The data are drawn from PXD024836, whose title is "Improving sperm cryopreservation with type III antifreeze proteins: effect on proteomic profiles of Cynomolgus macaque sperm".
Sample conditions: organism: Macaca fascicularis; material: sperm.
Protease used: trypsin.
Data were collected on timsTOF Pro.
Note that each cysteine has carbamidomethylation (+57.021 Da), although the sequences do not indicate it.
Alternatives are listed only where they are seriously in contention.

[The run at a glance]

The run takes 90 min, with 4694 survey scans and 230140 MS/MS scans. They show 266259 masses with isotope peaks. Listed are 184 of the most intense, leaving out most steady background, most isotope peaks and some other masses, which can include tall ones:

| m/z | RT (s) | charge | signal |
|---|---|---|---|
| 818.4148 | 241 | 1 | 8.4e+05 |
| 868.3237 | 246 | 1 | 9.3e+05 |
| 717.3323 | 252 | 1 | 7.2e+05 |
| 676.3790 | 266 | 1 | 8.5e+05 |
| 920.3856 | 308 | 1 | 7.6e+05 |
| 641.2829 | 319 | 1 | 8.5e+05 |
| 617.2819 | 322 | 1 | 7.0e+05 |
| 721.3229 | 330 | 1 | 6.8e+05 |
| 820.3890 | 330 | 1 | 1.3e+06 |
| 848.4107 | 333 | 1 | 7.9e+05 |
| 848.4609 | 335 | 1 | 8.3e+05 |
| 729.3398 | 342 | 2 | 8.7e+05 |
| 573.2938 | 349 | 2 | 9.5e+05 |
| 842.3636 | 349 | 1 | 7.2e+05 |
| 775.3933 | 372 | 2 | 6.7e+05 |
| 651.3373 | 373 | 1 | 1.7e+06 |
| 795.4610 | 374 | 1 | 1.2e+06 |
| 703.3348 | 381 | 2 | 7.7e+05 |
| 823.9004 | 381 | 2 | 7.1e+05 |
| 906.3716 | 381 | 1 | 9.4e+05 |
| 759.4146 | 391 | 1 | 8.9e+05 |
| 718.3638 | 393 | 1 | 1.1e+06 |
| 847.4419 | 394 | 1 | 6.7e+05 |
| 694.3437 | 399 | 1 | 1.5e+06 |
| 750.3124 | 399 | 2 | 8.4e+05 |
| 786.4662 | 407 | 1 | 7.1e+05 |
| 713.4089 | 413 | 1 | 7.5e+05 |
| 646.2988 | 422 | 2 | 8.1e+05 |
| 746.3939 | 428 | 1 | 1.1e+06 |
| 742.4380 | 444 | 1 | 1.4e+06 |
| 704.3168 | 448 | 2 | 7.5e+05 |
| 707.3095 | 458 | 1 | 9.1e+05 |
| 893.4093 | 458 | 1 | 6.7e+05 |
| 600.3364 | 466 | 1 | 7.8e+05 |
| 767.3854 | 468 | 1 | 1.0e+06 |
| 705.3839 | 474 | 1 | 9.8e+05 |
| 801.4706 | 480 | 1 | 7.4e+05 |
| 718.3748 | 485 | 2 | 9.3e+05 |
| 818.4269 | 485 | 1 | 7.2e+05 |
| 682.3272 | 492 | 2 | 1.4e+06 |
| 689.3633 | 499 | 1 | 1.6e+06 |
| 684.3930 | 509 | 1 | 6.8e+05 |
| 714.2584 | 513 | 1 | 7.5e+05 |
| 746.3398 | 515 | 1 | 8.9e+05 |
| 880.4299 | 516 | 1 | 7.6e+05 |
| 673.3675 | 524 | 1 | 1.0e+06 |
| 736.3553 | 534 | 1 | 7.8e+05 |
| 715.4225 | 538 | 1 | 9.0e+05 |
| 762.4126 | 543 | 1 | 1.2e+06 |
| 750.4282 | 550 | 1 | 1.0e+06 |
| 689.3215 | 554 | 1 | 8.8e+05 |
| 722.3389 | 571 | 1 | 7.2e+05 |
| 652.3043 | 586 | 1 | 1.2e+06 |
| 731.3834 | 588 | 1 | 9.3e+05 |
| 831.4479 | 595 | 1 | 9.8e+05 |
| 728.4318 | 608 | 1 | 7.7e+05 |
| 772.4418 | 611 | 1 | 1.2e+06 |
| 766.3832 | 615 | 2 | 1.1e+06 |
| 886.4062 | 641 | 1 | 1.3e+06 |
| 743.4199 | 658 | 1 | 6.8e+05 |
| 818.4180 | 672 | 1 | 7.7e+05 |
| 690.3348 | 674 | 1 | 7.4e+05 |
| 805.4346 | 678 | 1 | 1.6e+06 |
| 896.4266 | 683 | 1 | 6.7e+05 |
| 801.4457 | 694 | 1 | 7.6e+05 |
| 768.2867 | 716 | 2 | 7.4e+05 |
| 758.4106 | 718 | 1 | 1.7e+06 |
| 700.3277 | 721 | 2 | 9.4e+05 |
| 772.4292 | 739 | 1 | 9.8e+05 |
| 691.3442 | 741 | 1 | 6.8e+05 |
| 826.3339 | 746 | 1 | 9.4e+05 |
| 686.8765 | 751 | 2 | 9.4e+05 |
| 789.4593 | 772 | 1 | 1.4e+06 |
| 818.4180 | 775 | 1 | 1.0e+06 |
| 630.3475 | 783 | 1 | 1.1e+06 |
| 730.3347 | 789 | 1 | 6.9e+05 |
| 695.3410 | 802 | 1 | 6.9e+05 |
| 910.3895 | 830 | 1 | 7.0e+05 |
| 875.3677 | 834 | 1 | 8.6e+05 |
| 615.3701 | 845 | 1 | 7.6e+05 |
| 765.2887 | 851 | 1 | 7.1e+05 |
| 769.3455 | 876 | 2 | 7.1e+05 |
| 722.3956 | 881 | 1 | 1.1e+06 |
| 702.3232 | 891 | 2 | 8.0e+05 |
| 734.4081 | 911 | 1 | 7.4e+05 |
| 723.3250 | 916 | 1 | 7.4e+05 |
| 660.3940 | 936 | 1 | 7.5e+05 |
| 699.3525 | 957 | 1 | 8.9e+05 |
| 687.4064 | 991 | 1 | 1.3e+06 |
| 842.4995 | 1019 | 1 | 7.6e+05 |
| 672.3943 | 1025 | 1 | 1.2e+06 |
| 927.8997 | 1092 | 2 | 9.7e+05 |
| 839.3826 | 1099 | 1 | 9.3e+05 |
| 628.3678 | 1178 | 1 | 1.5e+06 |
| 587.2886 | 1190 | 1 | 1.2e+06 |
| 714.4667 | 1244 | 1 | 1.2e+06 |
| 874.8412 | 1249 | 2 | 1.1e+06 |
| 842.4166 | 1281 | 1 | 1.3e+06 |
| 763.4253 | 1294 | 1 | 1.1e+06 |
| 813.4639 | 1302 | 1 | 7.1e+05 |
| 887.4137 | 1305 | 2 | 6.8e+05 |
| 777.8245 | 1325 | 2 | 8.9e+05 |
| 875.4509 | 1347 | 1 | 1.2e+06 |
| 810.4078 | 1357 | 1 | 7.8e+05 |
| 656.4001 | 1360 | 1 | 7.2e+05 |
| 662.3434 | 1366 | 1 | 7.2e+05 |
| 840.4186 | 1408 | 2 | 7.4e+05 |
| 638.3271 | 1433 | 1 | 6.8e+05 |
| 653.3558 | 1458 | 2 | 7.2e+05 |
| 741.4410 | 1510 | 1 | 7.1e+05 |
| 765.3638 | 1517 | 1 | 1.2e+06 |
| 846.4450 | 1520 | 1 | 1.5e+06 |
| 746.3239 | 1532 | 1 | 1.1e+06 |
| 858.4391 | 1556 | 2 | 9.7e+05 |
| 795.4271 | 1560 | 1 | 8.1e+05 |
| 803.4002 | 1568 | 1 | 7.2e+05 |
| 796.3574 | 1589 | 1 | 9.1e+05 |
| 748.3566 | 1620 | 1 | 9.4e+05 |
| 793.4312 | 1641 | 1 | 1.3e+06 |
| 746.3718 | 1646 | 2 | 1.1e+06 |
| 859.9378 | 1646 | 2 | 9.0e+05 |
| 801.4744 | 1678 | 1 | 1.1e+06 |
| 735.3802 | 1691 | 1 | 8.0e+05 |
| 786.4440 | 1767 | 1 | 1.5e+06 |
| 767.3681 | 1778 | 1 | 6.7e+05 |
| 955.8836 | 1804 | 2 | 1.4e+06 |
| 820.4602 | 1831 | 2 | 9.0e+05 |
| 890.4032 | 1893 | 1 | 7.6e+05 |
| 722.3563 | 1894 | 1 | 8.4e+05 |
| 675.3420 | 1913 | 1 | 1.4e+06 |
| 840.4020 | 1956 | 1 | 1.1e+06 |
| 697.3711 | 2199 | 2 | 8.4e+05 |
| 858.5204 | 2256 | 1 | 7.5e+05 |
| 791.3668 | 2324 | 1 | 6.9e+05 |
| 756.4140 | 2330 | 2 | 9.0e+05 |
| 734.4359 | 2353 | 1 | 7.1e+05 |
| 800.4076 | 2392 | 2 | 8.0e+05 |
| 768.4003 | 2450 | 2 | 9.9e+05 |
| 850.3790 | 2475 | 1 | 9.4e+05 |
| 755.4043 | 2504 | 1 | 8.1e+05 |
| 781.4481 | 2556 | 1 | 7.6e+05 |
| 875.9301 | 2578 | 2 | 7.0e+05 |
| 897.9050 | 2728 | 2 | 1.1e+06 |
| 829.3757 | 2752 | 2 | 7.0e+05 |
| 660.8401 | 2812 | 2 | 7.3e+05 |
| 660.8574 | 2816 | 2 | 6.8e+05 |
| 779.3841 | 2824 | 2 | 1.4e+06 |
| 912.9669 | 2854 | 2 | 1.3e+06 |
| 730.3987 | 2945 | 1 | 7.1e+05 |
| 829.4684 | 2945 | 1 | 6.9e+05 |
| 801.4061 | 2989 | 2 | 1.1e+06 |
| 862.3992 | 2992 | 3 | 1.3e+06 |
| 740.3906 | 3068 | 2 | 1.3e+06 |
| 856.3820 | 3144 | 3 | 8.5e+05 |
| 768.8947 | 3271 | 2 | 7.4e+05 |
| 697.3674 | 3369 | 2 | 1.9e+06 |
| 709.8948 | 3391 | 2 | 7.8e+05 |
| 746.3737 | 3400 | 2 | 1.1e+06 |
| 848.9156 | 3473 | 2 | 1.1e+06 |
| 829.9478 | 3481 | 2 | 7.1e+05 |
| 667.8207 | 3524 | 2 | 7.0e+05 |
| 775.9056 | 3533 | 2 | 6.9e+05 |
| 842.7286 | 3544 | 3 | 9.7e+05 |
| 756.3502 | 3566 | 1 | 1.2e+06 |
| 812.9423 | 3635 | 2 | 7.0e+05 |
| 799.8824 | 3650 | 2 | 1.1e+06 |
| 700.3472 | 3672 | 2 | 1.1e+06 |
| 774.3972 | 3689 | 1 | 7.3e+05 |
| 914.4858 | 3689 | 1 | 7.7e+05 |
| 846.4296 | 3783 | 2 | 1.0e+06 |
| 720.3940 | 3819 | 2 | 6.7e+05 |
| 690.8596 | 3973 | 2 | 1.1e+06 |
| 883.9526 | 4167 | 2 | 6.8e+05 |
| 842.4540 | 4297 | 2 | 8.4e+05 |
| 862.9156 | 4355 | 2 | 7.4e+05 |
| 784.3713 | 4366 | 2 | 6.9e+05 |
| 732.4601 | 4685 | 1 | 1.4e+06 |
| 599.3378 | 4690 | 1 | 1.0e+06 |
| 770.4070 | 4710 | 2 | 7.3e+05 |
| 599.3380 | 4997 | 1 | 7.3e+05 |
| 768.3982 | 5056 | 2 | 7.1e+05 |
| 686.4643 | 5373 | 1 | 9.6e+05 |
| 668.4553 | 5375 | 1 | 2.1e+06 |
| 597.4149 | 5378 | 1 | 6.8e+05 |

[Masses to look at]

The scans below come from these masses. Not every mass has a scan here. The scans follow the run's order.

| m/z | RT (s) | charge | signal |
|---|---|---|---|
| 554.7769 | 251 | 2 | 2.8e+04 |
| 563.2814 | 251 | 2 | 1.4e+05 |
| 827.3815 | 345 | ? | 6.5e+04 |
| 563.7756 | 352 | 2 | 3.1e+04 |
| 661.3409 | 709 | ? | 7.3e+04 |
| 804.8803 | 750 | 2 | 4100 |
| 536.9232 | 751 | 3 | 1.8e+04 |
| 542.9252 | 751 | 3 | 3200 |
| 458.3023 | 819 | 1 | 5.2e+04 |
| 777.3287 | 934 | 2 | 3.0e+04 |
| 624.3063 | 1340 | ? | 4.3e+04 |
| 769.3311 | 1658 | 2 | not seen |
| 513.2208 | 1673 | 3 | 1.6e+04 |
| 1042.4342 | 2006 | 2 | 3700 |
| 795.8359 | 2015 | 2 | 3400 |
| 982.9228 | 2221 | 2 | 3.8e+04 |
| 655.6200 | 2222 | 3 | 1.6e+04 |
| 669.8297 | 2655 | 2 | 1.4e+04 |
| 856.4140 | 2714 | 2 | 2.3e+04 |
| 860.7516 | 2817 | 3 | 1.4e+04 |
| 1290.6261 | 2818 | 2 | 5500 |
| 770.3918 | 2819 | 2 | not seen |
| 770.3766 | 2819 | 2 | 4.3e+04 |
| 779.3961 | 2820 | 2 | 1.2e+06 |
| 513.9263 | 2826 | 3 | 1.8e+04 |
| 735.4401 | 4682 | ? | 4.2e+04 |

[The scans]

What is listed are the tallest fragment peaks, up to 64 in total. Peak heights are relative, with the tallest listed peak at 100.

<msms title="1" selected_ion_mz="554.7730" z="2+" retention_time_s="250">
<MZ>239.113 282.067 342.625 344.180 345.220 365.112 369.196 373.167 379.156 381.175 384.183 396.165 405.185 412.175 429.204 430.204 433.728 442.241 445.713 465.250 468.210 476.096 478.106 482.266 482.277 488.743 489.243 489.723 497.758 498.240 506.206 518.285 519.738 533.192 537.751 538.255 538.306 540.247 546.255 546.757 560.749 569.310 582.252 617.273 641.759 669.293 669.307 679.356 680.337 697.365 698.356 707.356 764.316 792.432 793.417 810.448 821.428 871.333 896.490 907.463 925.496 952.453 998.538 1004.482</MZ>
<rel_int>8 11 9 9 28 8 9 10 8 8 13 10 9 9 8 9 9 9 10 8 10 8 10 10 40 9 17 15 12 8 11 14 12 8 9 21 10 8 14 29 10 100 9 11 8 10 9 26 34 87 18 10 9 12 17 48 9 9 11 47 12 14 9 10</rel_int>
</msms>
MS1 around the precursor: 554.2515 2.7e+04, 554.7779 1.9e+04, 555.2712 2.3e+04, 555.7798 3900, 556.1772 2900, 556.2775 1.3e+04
Fragment annotation:
345.220  y(3) +GIR
482.277  y(4) +H
569.310  y(5) +S
697.365  y(6) +Q
810.448  y(7) +L
907.463  y(8) +N(-nh3)
412.175  b(4)
764.316  b(7) +QSH
465.250  y(4)-17
679.356  y(6)-18
680.337  y(6)-17
792.432  y(7)-18
793.417  y(7)-17
488.743  y(9)-18(2+)
489.243  y(9)-17(2+)
282.067  b(3)-17
384.183  a(4)
546.255  precursor-17(2+)
Likeliest peptide: NSN(-nh3)LQSHGIR
P(correct): 70%

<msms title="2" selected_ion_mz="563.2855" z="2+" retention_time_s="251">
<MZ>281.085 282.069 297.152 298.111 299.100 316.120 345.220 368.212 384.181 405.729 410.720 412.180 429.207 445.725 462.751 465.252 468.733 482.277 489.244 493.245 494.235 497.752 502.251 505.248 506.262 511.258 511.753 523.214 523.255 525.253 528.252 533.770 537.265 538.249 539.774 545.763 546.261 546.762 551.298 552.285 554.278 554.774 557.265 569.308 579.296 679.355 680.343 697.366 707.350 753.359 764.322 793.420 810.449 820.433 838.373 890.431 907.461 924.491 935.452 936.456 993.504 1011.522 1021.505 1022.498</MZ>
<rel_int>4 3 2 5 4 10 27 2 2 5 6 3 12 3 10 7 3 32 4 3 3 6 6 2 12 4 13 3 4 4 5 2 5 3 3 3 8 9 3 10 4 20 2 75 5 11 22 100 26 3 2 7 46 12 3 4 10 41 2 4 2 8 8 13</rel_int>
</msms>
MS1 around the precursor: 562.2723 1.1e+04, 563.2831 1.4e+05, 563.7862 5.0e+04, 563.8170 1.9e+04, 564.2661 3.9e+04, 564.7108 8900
Fragment annotation:
345.220  y(3) +GIR
482.277  y(4) +H
569.308  y(5) +S
697.366  y(6) +Q
810.449  y(7) +L
405.729  y(7)(2+)
924.491  y(8) +N
462.751  y(8)(2+)
1011.522  y(9) +S
506.262  y(9)(2+)
316.120  b(3) +NSN
429.207  b(4) +L
557.265  b(5) +Q
838.373  b(8) +SHG
465.252  y(4)-17
551.298  y(5)-18
552.285  y(5)-17
679.355  y(6)-18
680.343  y(6)-17
793.420  y(7)-17
907.461  y(8)-17
993.504  y(9)-18
497.752  y(9)-17(2+)
298.111  b(3)-18
299.100  b(3)-17
412.180  b(4)-17
764.322  b(7)-17
554.278  precursor-18(2+)
554.774  precursor-17(2+)
Likeliest peptide: NSNLQSHGIR
P(correct): 99%

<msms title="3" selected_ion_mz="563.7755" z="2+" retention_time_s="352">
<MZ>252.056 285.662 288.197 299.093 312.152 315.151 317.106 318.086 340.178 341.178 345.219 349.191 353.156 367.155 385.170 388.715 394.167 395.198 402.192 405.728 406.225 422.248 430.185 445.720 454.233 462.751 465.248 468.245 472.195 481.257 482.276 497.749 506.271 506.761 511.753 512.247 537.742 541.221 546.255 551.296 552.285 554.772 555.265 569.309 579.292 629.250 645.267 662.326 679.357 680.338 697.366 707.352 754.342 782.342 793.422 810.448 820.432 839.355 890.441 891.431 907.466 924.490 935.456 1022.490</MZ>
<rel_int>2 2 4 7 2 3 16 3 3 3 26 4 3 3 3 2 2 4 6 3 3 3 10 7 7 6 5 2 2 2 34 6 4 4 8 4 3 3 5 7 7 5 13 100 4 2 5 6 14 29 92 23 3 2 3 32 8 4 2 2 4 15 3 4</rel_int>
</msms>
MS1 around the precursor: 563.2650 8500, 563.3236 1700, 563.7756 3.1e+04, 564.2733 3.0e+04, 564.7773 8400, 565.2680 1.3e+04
Compared with scan 2, the neutral mass is about 0.98 Da heavier. The peaks in common include that scan's y(3), y(4), y(5), y(6), y(7), y(7)(2+), y(8) and y(8)(2+). Shifted by that mass: scan 2's b(3) to 317.106, b(4) to 430.185, b(8) to 839.355.
Fragment annotation:
288.197  y(2) +IR
345.219  y(3) +G
482.276  y(4) +H
569.309  y(5) +S
697.366  y(6) +Q
349.191  y(6)(2+)
810.448  y(7) +L
405.728  y(7)(2+)
924.490  y(8) +N
462.751  y(8)(2+)
317.106  b(3) +N(deam)SN
430.185  b(4) +L
839.355  b(8)
465.248  y(4)-17
551.296  y(5)-18
552.285  y(5)-17
679.357  y(6)-18
680.338  y(6)-17
340.178  y(6)-18(2+)
793.422  y(7)-17
907.466  y(8)-17
454.233  y(8)-17(2+)
497.749  y(9)-17(2+)
299.093  b(3)-18
541.221  b(5)-17
402.192  a(4)
554.772  precursor-18(2+)
555.265  precursor-17(2+)
353.156  internal-QSH
395.198  internal-SHGI
Likeliest peptide: N(deam)SNLQSHGIR
P(correct): 98%

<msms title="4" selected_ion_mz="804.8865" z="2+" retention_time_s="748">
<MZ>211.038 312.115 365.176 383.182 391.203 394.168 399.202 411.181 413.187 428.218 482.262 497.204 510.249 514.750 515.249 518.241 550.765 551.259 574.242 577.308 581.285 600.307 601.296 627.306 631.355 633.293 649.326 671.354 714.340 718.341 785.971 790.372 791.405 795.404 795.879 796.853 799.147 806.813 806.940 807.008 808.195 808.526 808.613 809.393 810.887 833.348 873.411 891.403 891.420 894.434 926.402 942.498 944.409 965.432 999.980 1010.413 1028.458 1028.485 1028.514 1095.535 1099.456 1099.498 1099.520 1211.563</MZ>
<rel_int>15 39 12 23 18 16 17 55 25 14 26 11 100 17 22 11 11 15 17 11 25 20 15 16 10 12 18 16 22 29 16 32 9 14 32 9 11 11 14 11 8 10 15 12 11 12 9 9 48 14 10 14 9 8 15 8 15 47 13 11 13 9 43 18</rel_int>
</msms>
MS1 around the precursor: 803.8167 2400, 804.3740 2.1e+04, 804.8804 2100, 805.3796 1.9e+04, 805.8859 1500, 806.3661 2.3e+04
Fragment annotation:
399.202  y(3) +SHR
627.306  y(5) +LD
790.372  y(6) +Y
891.420  y(7) +T
1028.485  y(8) +H
1099.520  y(9) +A
649.326  y(11)(2+) +VV
312.115  b(3) +(pyro)-EAE
411.181  b(4) +V
510.249  b(5) +V
581.285  b(6) +A
718.341  b(7) +H
1095.535  b(10) +TYL
497.204  y(4)-17
873.411  y(7)-18
795.879  precursor-18(2+)
Likeliest peptide: (pyro)-EAEVVAHTYLDSHR
P(correct): 75%

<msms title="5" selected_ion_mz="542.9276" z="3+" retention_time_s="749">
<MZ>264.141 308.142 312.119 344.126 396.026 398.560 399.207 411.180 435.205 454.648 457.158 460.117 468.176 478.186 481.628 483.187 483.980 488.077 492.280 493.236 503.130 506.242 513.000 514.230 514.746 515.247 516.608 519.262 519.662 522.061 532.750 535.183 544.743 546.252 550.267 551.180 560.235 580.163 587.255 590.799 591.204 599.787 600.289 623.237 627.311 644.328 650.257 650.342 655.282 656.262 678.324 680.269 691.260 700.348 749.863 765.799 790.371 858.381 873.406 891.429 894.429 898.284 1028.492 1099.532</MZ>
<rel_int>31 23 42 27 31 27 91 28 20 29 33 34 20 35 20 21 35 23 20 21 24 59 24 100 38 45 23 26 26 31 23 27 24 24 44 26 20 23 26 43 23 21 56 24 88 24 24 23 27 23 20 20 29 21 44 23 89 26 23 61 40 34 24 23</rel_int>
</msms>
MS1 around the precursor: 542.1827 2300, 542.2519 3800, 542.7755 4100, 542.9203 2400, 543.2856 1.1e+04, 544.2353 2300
Fragment annotation:
399.207  y(3) +SHR
514.230  y(4) +D
627.311  y(5) +L
790.371  y(6) +Y
891.429  y(7) +T
1028.492  y(8) +H
514.746  y(8)(2+)
1099.532  y(9) +A
550.267  y(9)(2+)
599.787  y(10)(2+) +V
873.406  y(7)-18
506.242  y(8)-17(2+)
590.799  y(10)-18(2+)
312.119  b(3)-18
411.180  b(4)-18
515.247  y(8)(2+) iso1
Likeliest peptide: EAEVVAHTYLDSHR
P(correct): 99%

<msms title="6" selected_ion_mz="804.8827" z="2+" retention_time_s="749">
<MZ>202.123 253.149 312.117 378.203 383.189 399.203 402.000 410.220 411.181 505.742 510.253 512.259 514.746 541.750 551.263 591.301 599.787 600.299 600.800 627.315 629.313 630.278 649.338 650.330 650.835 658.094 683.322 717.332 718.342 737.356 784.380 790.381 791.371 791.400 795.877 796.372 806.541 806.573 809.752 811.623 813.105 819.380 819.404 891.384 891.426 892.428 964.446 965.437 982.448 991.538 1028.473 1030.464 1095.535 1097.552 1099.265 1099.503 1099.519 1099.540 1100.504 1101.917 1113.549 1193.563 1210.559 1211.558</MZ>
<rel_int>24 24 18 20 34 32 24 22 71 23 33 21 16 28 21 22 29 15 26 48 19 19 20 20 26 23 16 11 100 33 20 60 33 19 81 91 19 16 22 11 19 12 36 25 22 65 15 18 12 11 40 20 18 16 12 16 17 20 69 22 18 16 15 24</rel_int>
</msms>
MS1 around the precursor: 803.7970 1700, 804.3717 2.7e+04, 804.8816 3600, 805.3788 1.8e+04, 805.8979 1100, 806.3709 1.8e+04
Relative to scan 5, this peptide measures about 18.01 Da lighter. Recurring here: scan 5's y(3), y(5), y(6), y(7), y(8), y(8)(2+), y(9) and y(10)(2+).
Fragment annotation:
399.203  y(3) +SHR
627.315  y(5) +LD
790.381  y(6) +Y
891.426  y(7) +T
1028.473  y(8) +H
514.746  y(8)(2+)
1099.519  y(9) +A
599.787  y(10)(2+) +V
649.338  y(11)(2+) +V
312.117  b(3) +(pyro)-EAE
411.181  b(4) +V
510.253  b(5) +V
718.342  b(7) +AH
819.404  b(8) +T
982.448  b(9) +Y
1095.535  b(10) +L
1210.559  b(11) +D
505.742  y(8)-18(2+)
541.750  y(9)-17(2+)
964.446  b(9)-18
383.189  a(4)
791.400  a(8)
795.877  precursor-18(2+)
796.372  precursor-17(2+)
Likeliest peptide: (pyro)-EAEVVAHTYLDSHR
P(correct): 75%

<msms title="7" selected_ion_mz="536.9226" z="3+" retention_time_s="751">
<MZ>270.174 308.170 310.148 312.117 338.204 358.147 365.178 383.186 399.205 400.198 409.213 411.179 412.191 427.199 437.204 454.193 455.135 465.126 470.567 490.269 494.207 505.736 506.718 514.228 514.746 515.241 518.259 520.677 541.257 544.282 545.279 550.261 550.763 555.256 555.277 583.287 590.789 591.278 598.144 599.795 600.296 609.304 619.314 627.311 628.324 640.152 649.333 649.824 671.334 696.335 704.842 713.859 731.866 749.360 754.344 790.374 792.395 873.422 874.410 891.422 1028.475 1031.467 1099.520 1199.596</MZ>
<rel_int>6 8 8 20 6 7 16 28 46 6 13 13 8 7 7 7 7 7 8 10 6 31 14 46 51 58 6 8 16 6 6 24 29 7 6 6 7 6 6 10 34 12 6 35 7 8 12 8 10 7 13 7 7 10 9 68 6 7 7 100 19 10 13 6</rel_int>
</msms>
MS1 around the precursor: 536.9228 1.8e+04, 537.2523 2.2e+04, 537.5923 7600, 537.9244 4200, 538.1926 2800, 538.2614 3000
Compared with scan 5, the neutral mass is about 18.01 Da lighter. Shared peaks include scan 5's y(5), y(6), y(7), y(8), y(8)(2+), y(9), y(9)(2+) and y(10)(2+).
Fragment annotation:
399.205  y(3) +SHR
514.228  y(4) +D
627.311  y(5) +L
790.374  y(6) +Y
891.422  y(7) +T
1028.475  y(8) +H
514.746  y(8)(2+)
1099.520  y(9) +A
550.261  y(9)(2+)
599.795  y(10)(2+) +V
649.333  y(11)(2+) +V
713.859  y(12)(2+) +E
749.360  y(13)(2+) +A
312.117  b(3) +(pyro)-EAE
411.179  b(4) +V
609.304  y(5)-18
873.422  y(7)-18
874.410  y(7)-17
437.204  y(7)-18(2+)
505.736  y(8)-18(2+)
541.257  y(9)-18(2+)
590.789  y(10)-18(2+)
591.278  y(10)-17(2+)
704.842  y(12)-18(2+)
383.186  a(4)
308.170  internal-VAH
310.148  internal-AHT
409.213  internal-VAHT
550.763  y(9)(2+) iso1
Likeliest peptide: (pyro)-EAEVVAHTYLDSHR
P(correct): 70%

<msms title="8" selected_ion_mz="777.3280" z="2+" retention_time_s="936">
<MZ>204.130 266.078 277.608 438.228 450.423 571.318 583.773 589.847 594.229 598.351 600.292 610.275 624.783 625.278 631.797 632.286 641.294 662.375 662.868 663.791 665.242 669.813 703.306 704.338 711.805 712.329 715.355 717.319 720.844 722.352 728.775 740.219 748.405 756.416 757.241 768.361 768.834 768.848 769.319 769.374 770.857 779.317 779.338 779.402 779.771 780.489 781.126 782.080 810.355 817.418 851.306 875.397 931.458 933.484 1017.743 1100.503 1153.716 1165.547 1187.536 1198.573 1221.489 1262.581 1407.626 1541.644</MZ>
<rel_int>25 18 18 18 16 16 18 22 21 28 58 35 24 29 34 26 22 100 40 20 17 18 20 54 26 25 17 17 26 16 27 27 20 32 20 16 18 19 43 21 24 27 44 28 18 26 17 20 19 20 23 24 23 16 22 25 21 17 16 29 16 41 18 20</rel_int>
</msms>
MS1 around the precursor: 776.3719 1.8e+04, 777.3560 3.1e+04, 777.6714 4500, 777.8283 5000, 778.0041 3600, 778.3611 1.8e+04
Fragment annotation:
704.338  y(6)
817.418  y(7) +L
931.458  y(8) +N
1165.547  y(10) +SM(ox)
1262.581  y(11) +P
631.797  y(11)(2+)
711.805  y(12)(2+) +C
1221.489  b(10)
703.306  y(12)-17(2+)
768.834  precursor-17(2+)
Likeliest peptide: MCPSM(ox)NLFSHGTR
P(correct): 99%

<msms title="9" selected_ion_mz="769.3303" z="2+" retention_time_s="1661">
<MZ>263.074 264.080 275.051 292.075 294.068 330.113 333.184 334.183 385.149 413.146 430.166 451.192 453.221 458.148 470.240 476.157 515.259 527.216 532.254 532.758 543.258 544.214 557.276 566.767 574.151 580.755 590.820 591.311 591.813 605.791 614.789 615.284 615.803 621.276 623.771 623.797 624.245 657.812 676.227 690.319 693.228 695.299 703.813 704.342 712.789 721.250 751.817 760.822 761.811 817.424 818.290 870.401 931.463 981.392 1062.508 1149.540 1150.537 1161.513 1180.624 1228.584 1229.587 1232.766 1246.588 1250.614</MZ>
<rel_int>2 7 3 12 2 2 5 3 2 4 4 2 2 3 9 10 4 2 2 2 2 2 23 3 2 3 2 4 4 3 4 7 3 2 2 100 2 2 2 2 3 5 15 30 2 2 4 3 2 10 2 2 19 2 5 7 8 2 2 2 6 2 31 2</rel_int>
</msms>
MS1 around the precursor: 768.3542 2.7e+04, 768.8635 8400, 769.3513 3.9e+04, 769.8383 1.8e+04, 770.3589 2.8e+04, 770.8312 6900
Against scan 8, this peptide measures about 16.00 Da lighter. The peaks in common include scan 8's y(6), y(7) and y(8). Moved by the same mass, divided by the ion's charge: that scan's y(10) to 1149.540, y(11) to 1246.588, y(11)(2+) to 623.797, y(12)(2+) to 703.813.
Fragment annotation:
333.184  y(3) +GTR
470.240  y(4) +H
557.276  y(5) +S
704.342  y(6) +F
817.424  y(7) +L
931.463  y(8) +N
1062.508  y(9) +M
1149.540  y(10) +S
1246.588  y(11) +P
623.797  y(11)(2+)
703.813  y(12)(2+) +C
292.075  b(2) +MC
476.157  b(4) +PS
721.250  b(6) +MN
981.392  b(8) +LF
453.221  y(4)-17
566.767  y(10)-17(2+)
1228.584  y(11)-18
614.789  y(11)-18(2+)
615.284  y(11)-17(2+)
695.299  y(12)-17(2+)
458.148  b(4)-18
264.080  a(2)
760.822  precursor-17(2+)
543.258  internal-PSMNL
690.319  internal-PSMNLF
1150.537  y(10) iso1
Likeliest peptide: MCPSMNLFSHGTR
P(correct): 99%

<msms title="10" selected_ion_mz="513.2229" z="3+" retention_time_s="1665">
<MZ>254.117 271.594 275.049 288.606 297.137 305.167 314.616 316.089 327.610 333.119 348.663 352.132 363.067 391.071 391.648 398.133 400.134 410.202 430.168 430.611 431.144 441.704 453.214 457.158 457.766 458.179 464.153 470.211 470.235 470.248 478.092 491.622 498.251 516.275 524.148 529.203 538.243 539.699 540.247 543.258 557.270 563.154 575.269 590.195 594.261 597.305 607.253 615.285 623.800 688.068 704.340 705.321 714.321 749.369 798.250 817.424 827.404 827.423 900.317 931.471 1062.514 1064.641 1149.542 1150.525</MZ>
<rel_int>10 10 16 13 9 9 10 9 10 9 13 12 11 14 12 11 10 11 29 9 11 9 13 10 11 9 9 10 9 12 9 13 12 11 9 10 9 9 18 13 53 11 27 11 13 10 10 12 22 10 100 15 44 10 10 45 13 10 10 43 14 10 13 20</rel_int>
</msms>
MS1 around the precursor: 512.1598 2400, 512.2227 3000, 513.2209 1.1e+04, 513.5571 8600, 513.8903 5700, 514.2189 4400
Same neutral mass as scan 9, at another charge and at about the same time. Recurring here: that scan's y(4), y(5), y(6), y(7), y(8), y(9), y(10) and y(11)(2+).
Fragment annotation:
470.248  y(4)
557.270  y(5) +S
704.340  y(6) +F
817.424  y(7) +L
931.471  y(8) +N
1062.514  y(9) +M
1149.542  y(10) +S
575.269  y(10)(2+)
623.800  y(11)(2+) +P
453.214  y(4)-17
540.247  y(5)-17
615.285  y(11)-17(2+)
333.119  internal-SMN
543.258  internal-PSMNL
Likeliest peptide: MCPSMNLFSHGTR
P(correct): 99%

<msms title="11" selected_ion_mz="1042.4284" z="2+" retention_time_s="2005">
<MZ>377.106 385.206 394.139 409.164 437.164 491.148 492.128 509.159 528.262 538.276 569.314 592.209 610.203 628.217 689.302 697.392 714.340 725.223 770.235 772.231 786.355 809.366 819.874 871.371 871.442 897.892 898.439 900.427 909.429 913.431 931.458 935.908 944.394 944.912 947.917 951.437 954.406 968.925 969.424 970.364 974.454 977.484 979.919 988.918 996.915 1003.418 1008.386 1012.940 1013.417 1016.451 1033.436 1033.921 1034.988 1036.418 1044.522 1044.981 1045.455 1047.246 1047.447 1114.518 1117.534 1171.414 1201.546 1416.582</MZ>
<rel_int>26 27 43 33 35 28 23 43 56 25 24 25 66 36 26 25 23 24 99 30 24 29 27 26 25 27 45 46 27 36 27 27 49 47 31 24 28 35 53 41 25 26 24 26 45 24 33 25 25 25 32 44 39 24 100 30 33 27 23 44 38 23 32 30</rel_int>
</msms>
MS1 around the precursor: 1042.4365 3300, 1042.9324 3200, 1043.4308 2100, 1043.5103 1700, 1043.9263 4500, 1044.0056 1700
Fragment annotation:
394.139  y(3) +TNC
509.159  y(4) +D
610.203  y(5) +T
770.235  y(6) +C
970.364  y(8) +SL
898.439  b(7)
1114.518  b(9) +DT
1201.546  b(10) +S
377.106  y(3)-17
491.148  y(4)-18
492.128  y(4)-17
592.209  y(5)-18
944.394  b(16)-18(2+)
944.912  b(16)-17(2+)
1033.436  precursor-18(2+)
1033.921  precursor-17(2+)
Likeliest peptide: LREECPLDTSLCTDTNC
P(correct): 80%

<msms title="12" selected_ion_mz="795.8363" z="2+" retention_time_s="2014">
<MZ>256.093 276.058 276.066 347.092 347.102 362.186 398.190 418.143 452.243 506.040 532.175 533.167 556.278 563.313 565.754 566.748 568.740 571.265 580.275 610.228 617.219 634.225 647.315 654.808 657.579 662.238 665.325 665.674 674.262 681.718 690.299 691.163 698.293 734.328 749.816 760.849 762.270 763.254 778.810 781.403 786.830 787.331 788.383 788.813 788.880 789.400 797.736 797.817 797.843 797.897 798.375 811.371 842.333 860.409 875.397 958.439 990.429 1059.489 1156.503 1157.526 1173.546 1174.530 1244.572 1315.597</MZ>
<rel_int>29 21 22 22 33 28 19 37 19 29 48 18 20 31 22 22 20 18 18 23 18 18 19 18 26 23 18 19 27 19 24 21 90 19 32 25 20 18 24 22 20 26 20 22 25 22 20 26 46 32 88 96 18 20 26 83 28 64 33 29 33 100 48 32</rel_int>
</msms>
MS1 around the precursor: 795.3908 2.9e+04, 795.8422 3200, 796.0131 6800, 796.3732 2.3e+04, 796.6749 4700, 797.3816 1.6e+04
Fragment annotation:
698.293  y(6)
811.371  y(7) +I
958.439  y(8) +F
1059.489  y(9) +T
1173.546  y(10) +N
1244.572  y(11) +A
1315.597  y(12) +A
276.066  b(2) +DC
347.102  b(3) +A
418.143  b(4) +A
532.175  b(5) +N
1156.503  y(10)-17
762.270  b(7)-18
763.254  b(7)-17
786.830  precursor-18(2+)
787.331  precursor-17(2+)
Likeliest peptide: DCAANTFIEDSGYK
P(correct): 99%

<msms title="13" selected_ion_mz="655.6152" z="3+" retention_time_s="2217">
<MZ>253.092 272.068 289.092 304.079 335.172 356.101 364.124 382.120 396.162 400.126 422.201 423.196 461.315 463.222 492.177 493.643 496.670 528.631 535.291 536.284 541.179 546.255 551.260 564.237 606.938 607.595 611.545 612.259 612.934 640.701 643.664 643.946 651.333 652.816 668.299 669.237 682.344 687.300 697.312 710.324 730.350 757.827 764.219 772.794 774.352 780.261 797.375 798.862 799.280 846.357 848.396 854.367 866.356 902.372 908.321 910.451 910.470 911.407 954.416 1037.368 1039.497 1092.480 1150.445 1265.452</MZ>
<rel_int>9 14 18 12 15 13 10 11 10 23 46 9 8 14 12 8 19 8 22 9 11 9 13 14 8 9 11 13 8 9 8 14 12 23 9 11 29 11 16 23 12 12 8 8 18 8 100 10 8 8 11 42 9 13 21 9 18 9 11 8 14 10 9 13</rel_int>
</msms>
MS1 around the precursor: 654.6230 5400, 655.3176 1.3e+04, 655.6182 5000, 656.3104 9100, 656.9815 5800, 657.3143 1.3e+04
Fragment annotation:
335.172  y(3) +GMK
422.201  y(4) +S
535.291  y(5) +I
682.344  y(6) +F
797.375  y(7) +D
910.470  y(8) +L
1039.497  y(9) +E
652.816  y(11)(2+) +HQ
710.324  y(12)(2+) +D
774.352  y(13)(2+) +Q
854.367  y(14)(2+) +C
400.126  b(3)-18
780.261  b(6)-18
908.321  b(7)-18
1037.368  b(8)-18
1150.445  b(9)-18
1265.452  b(10)-18
253.092  internal-DH
289.092  internal-QC
541.179  internal-CQDH
Likeliest peptide: EQCQDHQELDFISGMK
P(correct): 99%

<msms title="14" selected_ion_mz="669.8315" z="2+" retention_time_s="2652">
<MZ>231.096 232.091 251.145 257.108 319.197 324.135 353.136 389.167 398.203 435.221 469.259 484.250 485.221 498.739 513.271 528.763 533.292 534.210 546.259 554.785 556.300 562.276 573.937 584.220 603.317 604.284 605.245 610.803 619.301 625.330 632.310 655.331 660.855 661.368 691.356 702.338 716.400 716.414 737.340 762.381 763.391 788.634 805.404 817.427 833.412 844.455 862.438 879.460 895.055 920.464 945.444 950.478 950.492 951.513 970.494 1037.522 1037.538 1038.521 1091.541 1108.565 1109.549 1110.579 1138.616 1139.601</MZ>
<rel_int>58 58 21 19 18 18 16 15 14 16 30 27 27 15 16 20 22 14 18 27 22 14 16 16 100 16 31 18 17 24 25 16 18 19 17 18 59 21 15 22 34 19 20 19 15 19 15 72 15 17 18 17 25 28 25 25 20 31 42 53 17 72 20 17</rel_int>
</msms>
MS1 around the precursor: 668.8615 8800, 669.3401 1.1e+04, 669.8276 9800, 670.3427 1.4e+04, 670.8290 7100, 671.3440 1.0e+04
Fragment annotation:
319.197  y(3) +ATK
603.317  y(5) +FH
716.414  y(6) +L
879.460  y(7) +Y
950.492  y(8) +A
1037.538  y(9) +S
1108.565  y(10) +A
554.785  y(10)(2+)
231.096  b(2) +TE
389.167  b(4) +AS
546.259  b(10)(2+)
862.438  y(7)-17
1091.541  y(10)-17
610.803  y(11)-17(2+)
605.245  b(6)-18
435.221  internal-SAYL
Likeliest peptide: TEASAYLFHATK
P(correct): 99%

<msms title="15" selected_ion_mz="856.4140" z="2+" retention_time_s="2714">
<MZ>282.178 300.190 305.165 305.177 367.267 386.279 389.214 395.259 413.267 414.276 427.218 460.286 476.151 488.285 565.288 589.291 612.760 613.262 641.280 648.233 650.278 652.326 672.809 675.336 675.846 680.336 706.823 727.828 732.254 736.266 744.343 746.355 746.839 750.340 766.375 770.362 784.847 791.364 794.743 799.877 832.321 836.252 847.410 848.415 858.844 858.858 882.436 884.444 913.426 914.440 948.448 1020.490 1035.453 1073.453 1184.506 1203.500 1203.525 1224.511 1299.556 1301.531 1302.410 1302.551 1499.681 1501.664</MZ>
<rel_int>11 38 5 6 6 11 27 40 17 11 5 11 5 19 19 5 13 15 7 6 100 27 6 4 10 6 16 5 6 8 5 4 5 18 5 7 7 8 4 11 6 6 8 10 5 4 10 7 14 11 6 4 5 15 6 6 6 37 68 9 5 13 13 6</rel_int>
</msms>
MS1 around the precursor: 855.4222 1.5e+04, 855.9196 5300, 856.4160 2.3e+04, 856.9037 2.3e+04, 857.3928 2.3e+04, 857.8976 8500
Fragment annotation:
305.177  y(3) +GTK
565.288  y(5) +PY
652.326  y(6) +S
766.375  y(7) +N
913.426  y(8) +F
1073.453  y(9) +C
1299.556  y(11) +PE
650.278  y(11)(2+)
706.823  y(12)(2+) +L
1499.681  y(13) +S
750.340  y(13)(2+)
799.877  y(14)(2+) +V
300.190  b(3) +IVS
413.267  b(4) +L
1184.506  y(10)-18
641.280  y(11)-18(2+)
791.364  y(14)-17(2+)
282.178  b(3)-18
395.259  b(4)-18
847.410  precursor-18(2+)
427.218  internal-SLPE
Likeliest peptide: IVSLPECFNSPYGTK
P(correct): 99%
Probable co-eluting peptide: IFQVPSEM(ox)TEDIMR (2+, m/z 856.40): b(3) 389.214, b(4) 488.285, b(8) 948.448, y(10) 1224.511

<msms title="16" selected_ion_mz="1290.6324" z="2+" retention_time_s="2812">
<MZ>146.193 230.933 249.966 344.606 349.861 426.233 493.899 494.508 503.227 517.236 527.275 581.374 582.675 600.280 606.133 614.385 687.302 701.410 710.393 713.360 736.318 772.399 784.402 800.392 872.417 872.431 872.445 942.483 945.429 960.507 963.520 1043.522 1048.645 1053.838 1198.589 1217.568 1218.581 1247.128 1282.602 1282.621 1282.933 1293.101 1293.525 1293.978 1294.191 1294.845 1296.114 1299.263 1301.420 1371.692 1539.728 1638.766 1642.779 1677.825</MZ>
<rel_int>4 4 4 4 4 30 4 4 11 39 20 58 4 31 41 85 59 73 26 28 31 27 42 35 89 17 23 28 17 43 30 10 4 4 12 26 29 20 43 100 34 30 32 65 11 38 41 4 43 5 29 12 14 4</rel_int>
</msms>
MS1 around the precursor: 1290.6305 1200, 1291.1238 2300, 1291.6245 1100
Fragment annotation:
614.385  y(6)
701.410  y(7) +S
960.507  y(9) +QM
1198.589  y(23)(2+)
1247.128  y(24)(2+) +P
426.233  b(4)
527.275  b(5) +T
687.302  b(6) +C
800.392  b(7) +L
942.483  b(9) +AA
1043.522  b(10) +T
1218.581  y(12)-17
772.399  a(7)
503.227  internal-LQTC
600.280  internal-PLQTC
713.360  internal-PLQTCL
Likeliest peptide: SPLQTCLAATTSNTSSQMSPVGLTK
P(correct): 90%

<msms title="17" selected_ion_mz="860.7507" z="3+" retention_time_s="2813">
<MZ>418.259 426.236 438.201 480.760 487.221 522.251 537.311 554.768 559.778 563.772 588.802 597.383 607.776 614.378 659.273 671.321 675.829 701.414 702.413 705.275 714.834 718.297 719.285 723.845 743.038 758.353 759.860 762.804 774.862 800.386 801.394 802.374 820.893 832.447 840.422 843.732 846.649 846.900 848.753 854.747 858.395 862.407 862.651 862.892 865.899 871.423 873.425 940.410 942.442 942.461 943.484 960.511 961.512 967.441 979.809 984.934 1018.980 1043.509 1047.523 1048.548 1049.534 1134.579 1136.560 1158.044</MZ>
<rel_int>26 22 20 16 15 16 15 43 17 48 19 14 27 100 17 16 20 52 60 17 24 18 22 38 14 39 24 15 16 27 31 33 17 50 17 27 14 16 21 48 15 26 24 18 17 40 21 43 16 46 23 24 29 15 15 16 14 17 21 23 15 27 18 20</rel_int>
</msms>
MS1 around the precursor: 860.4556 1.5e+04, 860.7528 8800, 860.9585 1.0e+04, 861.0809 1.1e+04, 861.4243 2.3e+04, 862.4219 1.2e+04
Same neutral mass as scan 16, at another charge and at about the same time. The peaks in common include scan 16's b(4), b(7), b(10), y(6), y(7) and y(9).
Fragment annotation:
418.259  y(4)
614.378  y(6) +PV
701.414  y(7) +S
832.447  y(8) +M
960.511  y(9) +Q
480.760  y(9)(2+)
1047.523  y(10) +S
1134.579  y(11) +S
426.236  b(4)
800.386  b(7) +TCL
871.423  b(8) +A
942.461  b(9) +A
1043.509  b(10) +T
943.484  y(9)-17
846.900  y(17)-17(2+)
1018.980  y(20)-17(2+)
854.747  precursor-18(3+)
961.512  y(9) iso1
Likeliest peptide: SPLQTCLAATTSNTSSQMSPVGLTK
P(correct): 90%

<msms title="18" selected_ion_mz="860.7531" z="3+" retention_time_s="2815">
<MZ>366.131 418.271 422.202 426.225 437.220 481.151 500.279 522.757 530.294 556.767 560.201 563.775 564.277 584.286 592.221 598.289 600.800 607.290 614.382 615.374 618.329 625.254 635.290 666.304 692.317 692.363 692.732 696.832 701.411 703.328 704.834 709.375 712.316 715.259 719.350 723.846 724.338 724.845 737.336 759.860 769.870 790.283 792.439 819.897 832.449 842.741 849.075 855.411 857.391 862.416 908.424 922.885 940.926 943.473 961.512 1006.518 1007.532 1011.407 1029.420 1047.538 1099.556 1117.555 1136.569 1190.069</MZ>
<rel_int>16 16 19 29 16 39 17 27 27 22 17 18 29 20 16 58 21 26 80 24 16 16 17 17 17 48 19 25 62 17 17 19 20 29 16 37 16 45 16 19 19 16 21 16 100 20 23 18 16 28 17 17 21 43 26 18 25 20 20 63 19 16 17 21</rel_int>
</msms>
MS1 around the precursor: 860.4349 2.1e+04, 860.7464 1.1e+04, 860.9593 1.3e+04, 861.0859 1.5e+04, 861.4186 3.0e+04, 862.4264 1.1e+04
Same precursor as scan 17 and at about the same time. Shared peaks include scan 17's y(6), y(7), y(8) and y(10).
Fragment annotation:
614.382  y(6)
701.411  y(7) +S
832.449  y(8) +M
1047.538  y(10) +SQ
819.897  y(16)(2+)
855.411  y(17)(2+) +A
426.225  b(4)
943.473  y(9)-17
1117.555  y(11)-17
1190.069  y(23)-17(2+)
Likeliest peptide: SPLQTCLAATTSNTSSQMSPVGLTK
P(correct): 90%

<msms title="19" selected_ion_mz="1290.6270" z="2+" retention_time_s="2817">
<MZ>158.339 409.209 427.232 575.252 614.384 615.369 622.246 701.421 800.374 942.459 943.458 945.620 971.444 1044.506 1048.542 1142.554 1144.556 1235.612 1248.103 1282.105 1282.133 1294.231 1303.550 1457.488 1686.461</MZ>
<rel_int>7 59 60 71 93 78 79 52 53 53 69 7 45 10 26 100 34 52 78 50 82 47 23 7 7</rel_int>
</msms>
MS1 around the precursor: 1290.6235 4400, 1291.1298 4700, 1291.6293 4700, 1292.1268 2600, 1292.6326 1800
Same neutral mass as scan 17, in a different charge state and at about the same time. The peaks in common include scan 17's b(7), b(9), y(6) and y(7).
Fragment annotation:
614.384  y(6)
701.421  y(7) +S
1235.612  y(12)
800.374  b(7)
942.459  b(9) +AA
1144.556  b(11) +TT
409.209  b(4)-17
1282.133  precursor-17(2+)
Likeliest peptide: SPLQTCLAATTSNTSSQMSPVGLTK
P(correct): 60%

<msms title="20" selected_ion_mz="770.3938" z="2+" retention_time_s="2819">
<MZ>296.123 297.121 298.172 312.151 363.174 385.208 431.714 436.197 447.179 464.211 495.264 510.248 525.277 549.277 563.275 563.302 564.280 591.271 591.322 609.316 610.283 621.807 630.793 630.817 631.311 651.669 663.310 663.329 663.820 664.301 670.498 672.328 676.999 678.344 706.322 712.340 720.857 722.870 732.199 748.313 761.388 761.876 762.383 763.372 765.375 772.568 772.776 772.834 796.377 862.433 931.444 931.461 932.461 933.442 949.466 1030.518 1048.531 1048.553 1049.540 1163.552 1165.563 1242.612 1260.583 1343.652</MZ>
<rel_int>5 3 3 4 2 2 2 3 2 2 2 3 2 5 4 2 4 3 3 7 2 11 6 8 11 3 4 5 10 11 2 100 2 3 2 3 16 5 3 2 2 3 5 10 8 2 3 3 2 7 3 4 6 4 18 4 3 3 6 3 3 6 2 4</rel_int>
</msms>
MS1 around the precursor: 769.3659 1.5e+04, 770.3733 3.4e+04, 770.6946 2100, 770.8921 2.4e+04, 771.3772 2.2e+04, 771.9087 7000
Fragment annotation:
436.197  y(3) +TCR
549.277  y(4) +L
664.301  y(5) +D
763.372  y(6) +V
862.433  y(7) +V
931.461  y(8) +S(-h2o)
1030.518  y(9) +V
1242.612  y(11) +PD
621.807  y(11)(2+)
1343.652  y(12) +T
672.328  y(12)(2+)
720.857  y(13)(2+) +P
298.172  b(3) +VPT
510.248  b(5) +PD
609.316  b(6) +V
678.344  b(7) +S(-h2o)
564.280  y(10)-18(2+)
663.329  y(12)-18(2+)
663.820  y(12)-17(2+)
712.340  y(13)-17(2+)
591.322  b(6)-18
761.388  precursor-18(2+)
761.876  precursor-17(2+)
312.151  internal-PDV
762.383  precursor-17(2+) iso1
Likeliest peptide: VPTPDVS(-h2o)VVDLTCR
P(correct): 45%
Also possible: VPTPD(-h2o)VSVVDLTCR, 30%

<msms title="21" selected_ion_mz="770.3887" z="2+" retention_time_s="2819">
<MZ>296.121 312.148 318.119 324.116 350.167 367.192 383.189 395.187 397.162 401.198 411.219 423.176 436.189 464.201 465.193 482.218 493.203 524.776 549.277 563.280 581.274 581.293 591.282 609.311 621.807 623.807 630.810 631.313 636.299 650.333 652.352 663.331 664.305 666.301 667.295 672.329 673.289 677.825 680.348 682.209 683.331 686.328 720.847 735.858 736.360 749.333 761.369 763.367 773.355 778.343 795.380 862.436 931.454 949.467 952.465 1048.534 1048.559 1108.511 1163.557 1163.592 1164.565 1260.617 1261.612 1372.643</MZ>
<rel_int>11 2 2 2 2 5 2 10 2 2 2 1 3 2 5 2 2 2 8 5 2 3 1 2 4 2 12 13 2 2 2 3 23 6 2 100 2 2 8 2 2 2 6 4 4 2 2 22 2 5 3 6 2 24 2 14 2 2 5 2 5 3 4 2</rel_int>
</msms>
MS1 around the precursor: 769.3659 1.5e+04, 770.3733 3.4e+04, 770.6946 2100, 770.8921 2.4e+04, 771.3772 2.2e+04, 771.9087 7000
Fragment annotation:
436.189  y(3) +TCR
549.277  y(4) +L
664.305  y(5) +D
763.367  y(6) +V
862.436  y(7) +V
949.467  y(8) +S
1048.534  y(9) +V
524.776  y(9)(2+)
1163.557  y(10) +D
1260.617  y(11) +P
630.810  y(11)(2+)
672.329  y(12)(2+) +T(-h2o)
720.847  y(13)(2+) +P
318.119  y(2)-17
931.454  y(8)-18
621.807  y(11)-18(2+)
663.331  y(12)-18(2+)
296.121  internal-T(-h2o)PD
395.187  internal-T(-h2o)PDV
401.198  internal-DVSV
631.313  y(11)(2+) iso1
1164.565  y(10) iso1
Likeliest peptide: VPT(-h2o)PDVSVVDLTCR
P(correct): 90%

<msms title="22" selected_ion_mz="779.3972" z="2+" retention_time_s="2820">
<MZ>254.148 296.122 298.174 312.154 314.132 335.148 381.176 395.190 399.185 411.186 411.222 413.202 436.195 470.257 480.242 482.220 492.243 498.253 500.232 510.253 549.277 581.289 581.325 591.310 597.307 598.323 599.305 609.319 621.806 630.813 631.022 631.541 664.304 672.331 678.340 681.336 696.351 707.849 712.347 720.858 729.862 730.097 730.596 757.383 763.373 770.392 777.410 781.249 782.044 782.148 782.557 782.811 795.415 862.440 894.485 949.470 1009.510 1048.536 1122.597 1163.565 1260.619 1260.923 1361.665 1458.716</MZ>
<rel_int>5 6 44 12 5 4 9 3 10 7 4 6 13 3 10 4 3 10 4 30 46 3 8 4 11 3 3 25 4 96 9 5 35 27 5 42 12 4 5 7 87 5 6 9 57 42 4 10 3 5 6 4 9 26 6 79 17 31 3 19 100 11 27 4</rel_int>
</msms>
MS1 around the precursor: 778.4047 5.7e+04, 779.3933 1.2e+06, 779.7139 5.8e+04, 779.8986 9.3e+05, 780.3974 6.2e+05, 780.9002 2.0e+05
Against scan 21, this peptide measures about 18.02 Da heavier. Shared peaks include that scan's y(5), y(6), y(7), y(8), y(9), y(10), y(11) and y(11)(2+). Shifted by that mass, divided by the ion's charge: that scan's y(12)(2+) to 681.336, y(13)(2+) to 729.862.
Fragment annotation:
335.148  y(2) +CR
436.195  y(3) +T
549.277  y(4) +L
664.304  y(5) +D
763.373  y(6) +V
862.440  y(7) +V
949.470  y(8) +S
1048.536  y(9) +V
1163.565  y(10) +D
1260.619  y(11) +P
630.813  y(11)(2+)
1361.665  y(12) +T
681.336  y(12)(2+)
1458.716  y(13) +P
729.862  y(13)(2+)
298.174  b(3) +VPT
510.253  b(5) +PD
609.319  b(6) +V
696.351  b(7) +S
795.415  b(8) +V
894.485  b(9) +V
1009.510  b(10) +D
1122.597  b(11) +L
621.806  y(11)-18(2+)
672.331  y(12)-18(2+)
720.858  y(13)-18(2+)
492.243  b(5)-18
591.310  b(6)-18
678.340  b(7)-18
777.410  b(8)-18
581.325  a(6)
770.392  precursor-18(2+)
296.122  internal-TPD-18
312.154  internal-PDV
314.132  internal-TPD
399.185  internal-PDVS
411.186  internal-PTPD
413.202  internal-TPDV
498.253  internal-PDVSV
Likeliest peptide: VPTPDVSVVDLTCR
P(correct): 99%

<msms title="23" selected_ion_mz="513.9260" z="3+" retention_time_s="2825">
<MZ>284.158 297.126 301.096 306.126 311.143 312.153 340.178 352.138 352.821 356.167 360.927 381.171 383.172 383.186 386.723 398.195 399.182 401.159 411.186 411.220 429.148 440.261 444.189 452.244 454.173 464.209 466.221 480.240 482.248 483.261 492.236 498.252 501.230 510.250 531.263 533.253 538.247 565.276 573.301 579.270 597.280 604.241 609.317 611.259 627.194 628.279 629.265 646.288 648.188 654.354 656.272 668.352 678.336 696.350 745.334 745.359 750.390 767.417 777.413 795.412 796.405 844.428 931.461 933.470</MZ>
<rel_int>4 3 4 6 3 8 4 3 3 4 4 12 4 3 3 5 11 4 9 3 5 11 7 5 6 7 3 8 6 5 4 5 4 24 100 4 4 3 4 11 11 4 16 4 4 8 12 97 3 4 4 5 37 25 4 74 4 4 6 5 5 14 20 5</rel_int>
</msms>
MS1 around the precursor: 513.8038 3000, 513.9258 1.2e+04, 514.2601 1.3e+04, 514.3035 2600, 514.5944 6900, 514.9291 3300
Fragment annotation:
531.263  y(4)
646.288  y(5) +D
745.359  y(6) +V
844.428  y(7) +V
931.461  y(8) +S
510.250  b(5)
609.317  b(6) +V
696.350  b(7) +S
795.412  b(8) +V
401.159  y(3)-17
628.279  y(5)-18
629.265  y(5)-17
492.236  b(5)-18
678.336  b(7)-18
777.413  b(8)-18
668.352  a(7)
767.417  a(8)
312.153  internal-PDV
399.182  internal-PDVS
411.186  internal-PTPD
411.220  internal-VDLT(-h2o)
498.252  internal-PDVSV
597.280  internal-PTPDVS
Likeliest peptide: VPTPDVSVVDLT(-h2o)CR
P(correct): 40%

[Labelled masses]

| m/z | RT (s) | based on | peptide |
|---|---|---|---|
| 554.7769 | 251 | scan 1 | NSN(-nh3)LQSHGIR (uncertain) |
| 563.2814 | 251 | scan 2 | NSNLQSHGIR |
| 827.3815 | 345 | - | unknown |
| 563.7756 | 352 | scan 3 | N(deam)SNLQSHGIR |
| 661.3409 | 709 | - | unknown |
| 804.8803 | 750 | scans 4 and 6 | (pyro)-EAEVVAHTYLDSHR (uncertain) |
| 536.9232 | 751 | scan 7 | (pyro)-EAEVVAHTYLDSHR (uncertain) |
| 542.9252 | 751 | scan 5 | EAEVVAHTYLDSHR |
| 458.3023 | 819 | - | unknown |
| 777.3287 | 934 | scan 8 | MCPSM(ox)NLFSHGTR |
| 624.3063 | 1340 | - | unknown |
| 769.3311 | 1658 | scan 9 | MCPSMNLFSHGTR |
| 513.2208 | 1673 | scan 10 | MCPSMNLFSHGTR |
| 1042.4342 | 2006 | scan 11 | LREECPLDTSLCTDTNC (uncertain) |
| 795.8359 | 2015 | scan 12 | DCAANTFIEDSGYK |
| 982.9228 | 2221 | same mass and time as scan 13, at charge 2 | EQCQDHQELDFISGMK |
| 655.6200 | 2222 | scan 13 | EQCQDHQELDFISGMK |
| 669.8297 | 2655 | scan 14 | TEASAYLFHATK |
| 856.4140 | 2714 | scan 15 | IVSLPECFNSPYGTK |
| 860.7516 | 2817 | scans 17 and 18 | SPLQTCLAATTSNTSSQMSPVGLTK |
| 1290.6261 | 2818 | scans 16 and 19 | SPLQTCLAATTSNTSSQMSPVGLTK |
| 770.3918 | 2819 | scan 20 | VPTPDVS(-h2o)VVDLTCR (only a guess) |
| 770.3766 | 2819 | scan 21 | VPT(-h2o)PDVSVVDLTCR |
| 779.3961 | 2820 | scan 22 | VPTPDVSVVDLTCR |
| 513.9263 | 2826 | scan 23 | VPTPDVSVVDLT(-h2o)CR (only a guess) |
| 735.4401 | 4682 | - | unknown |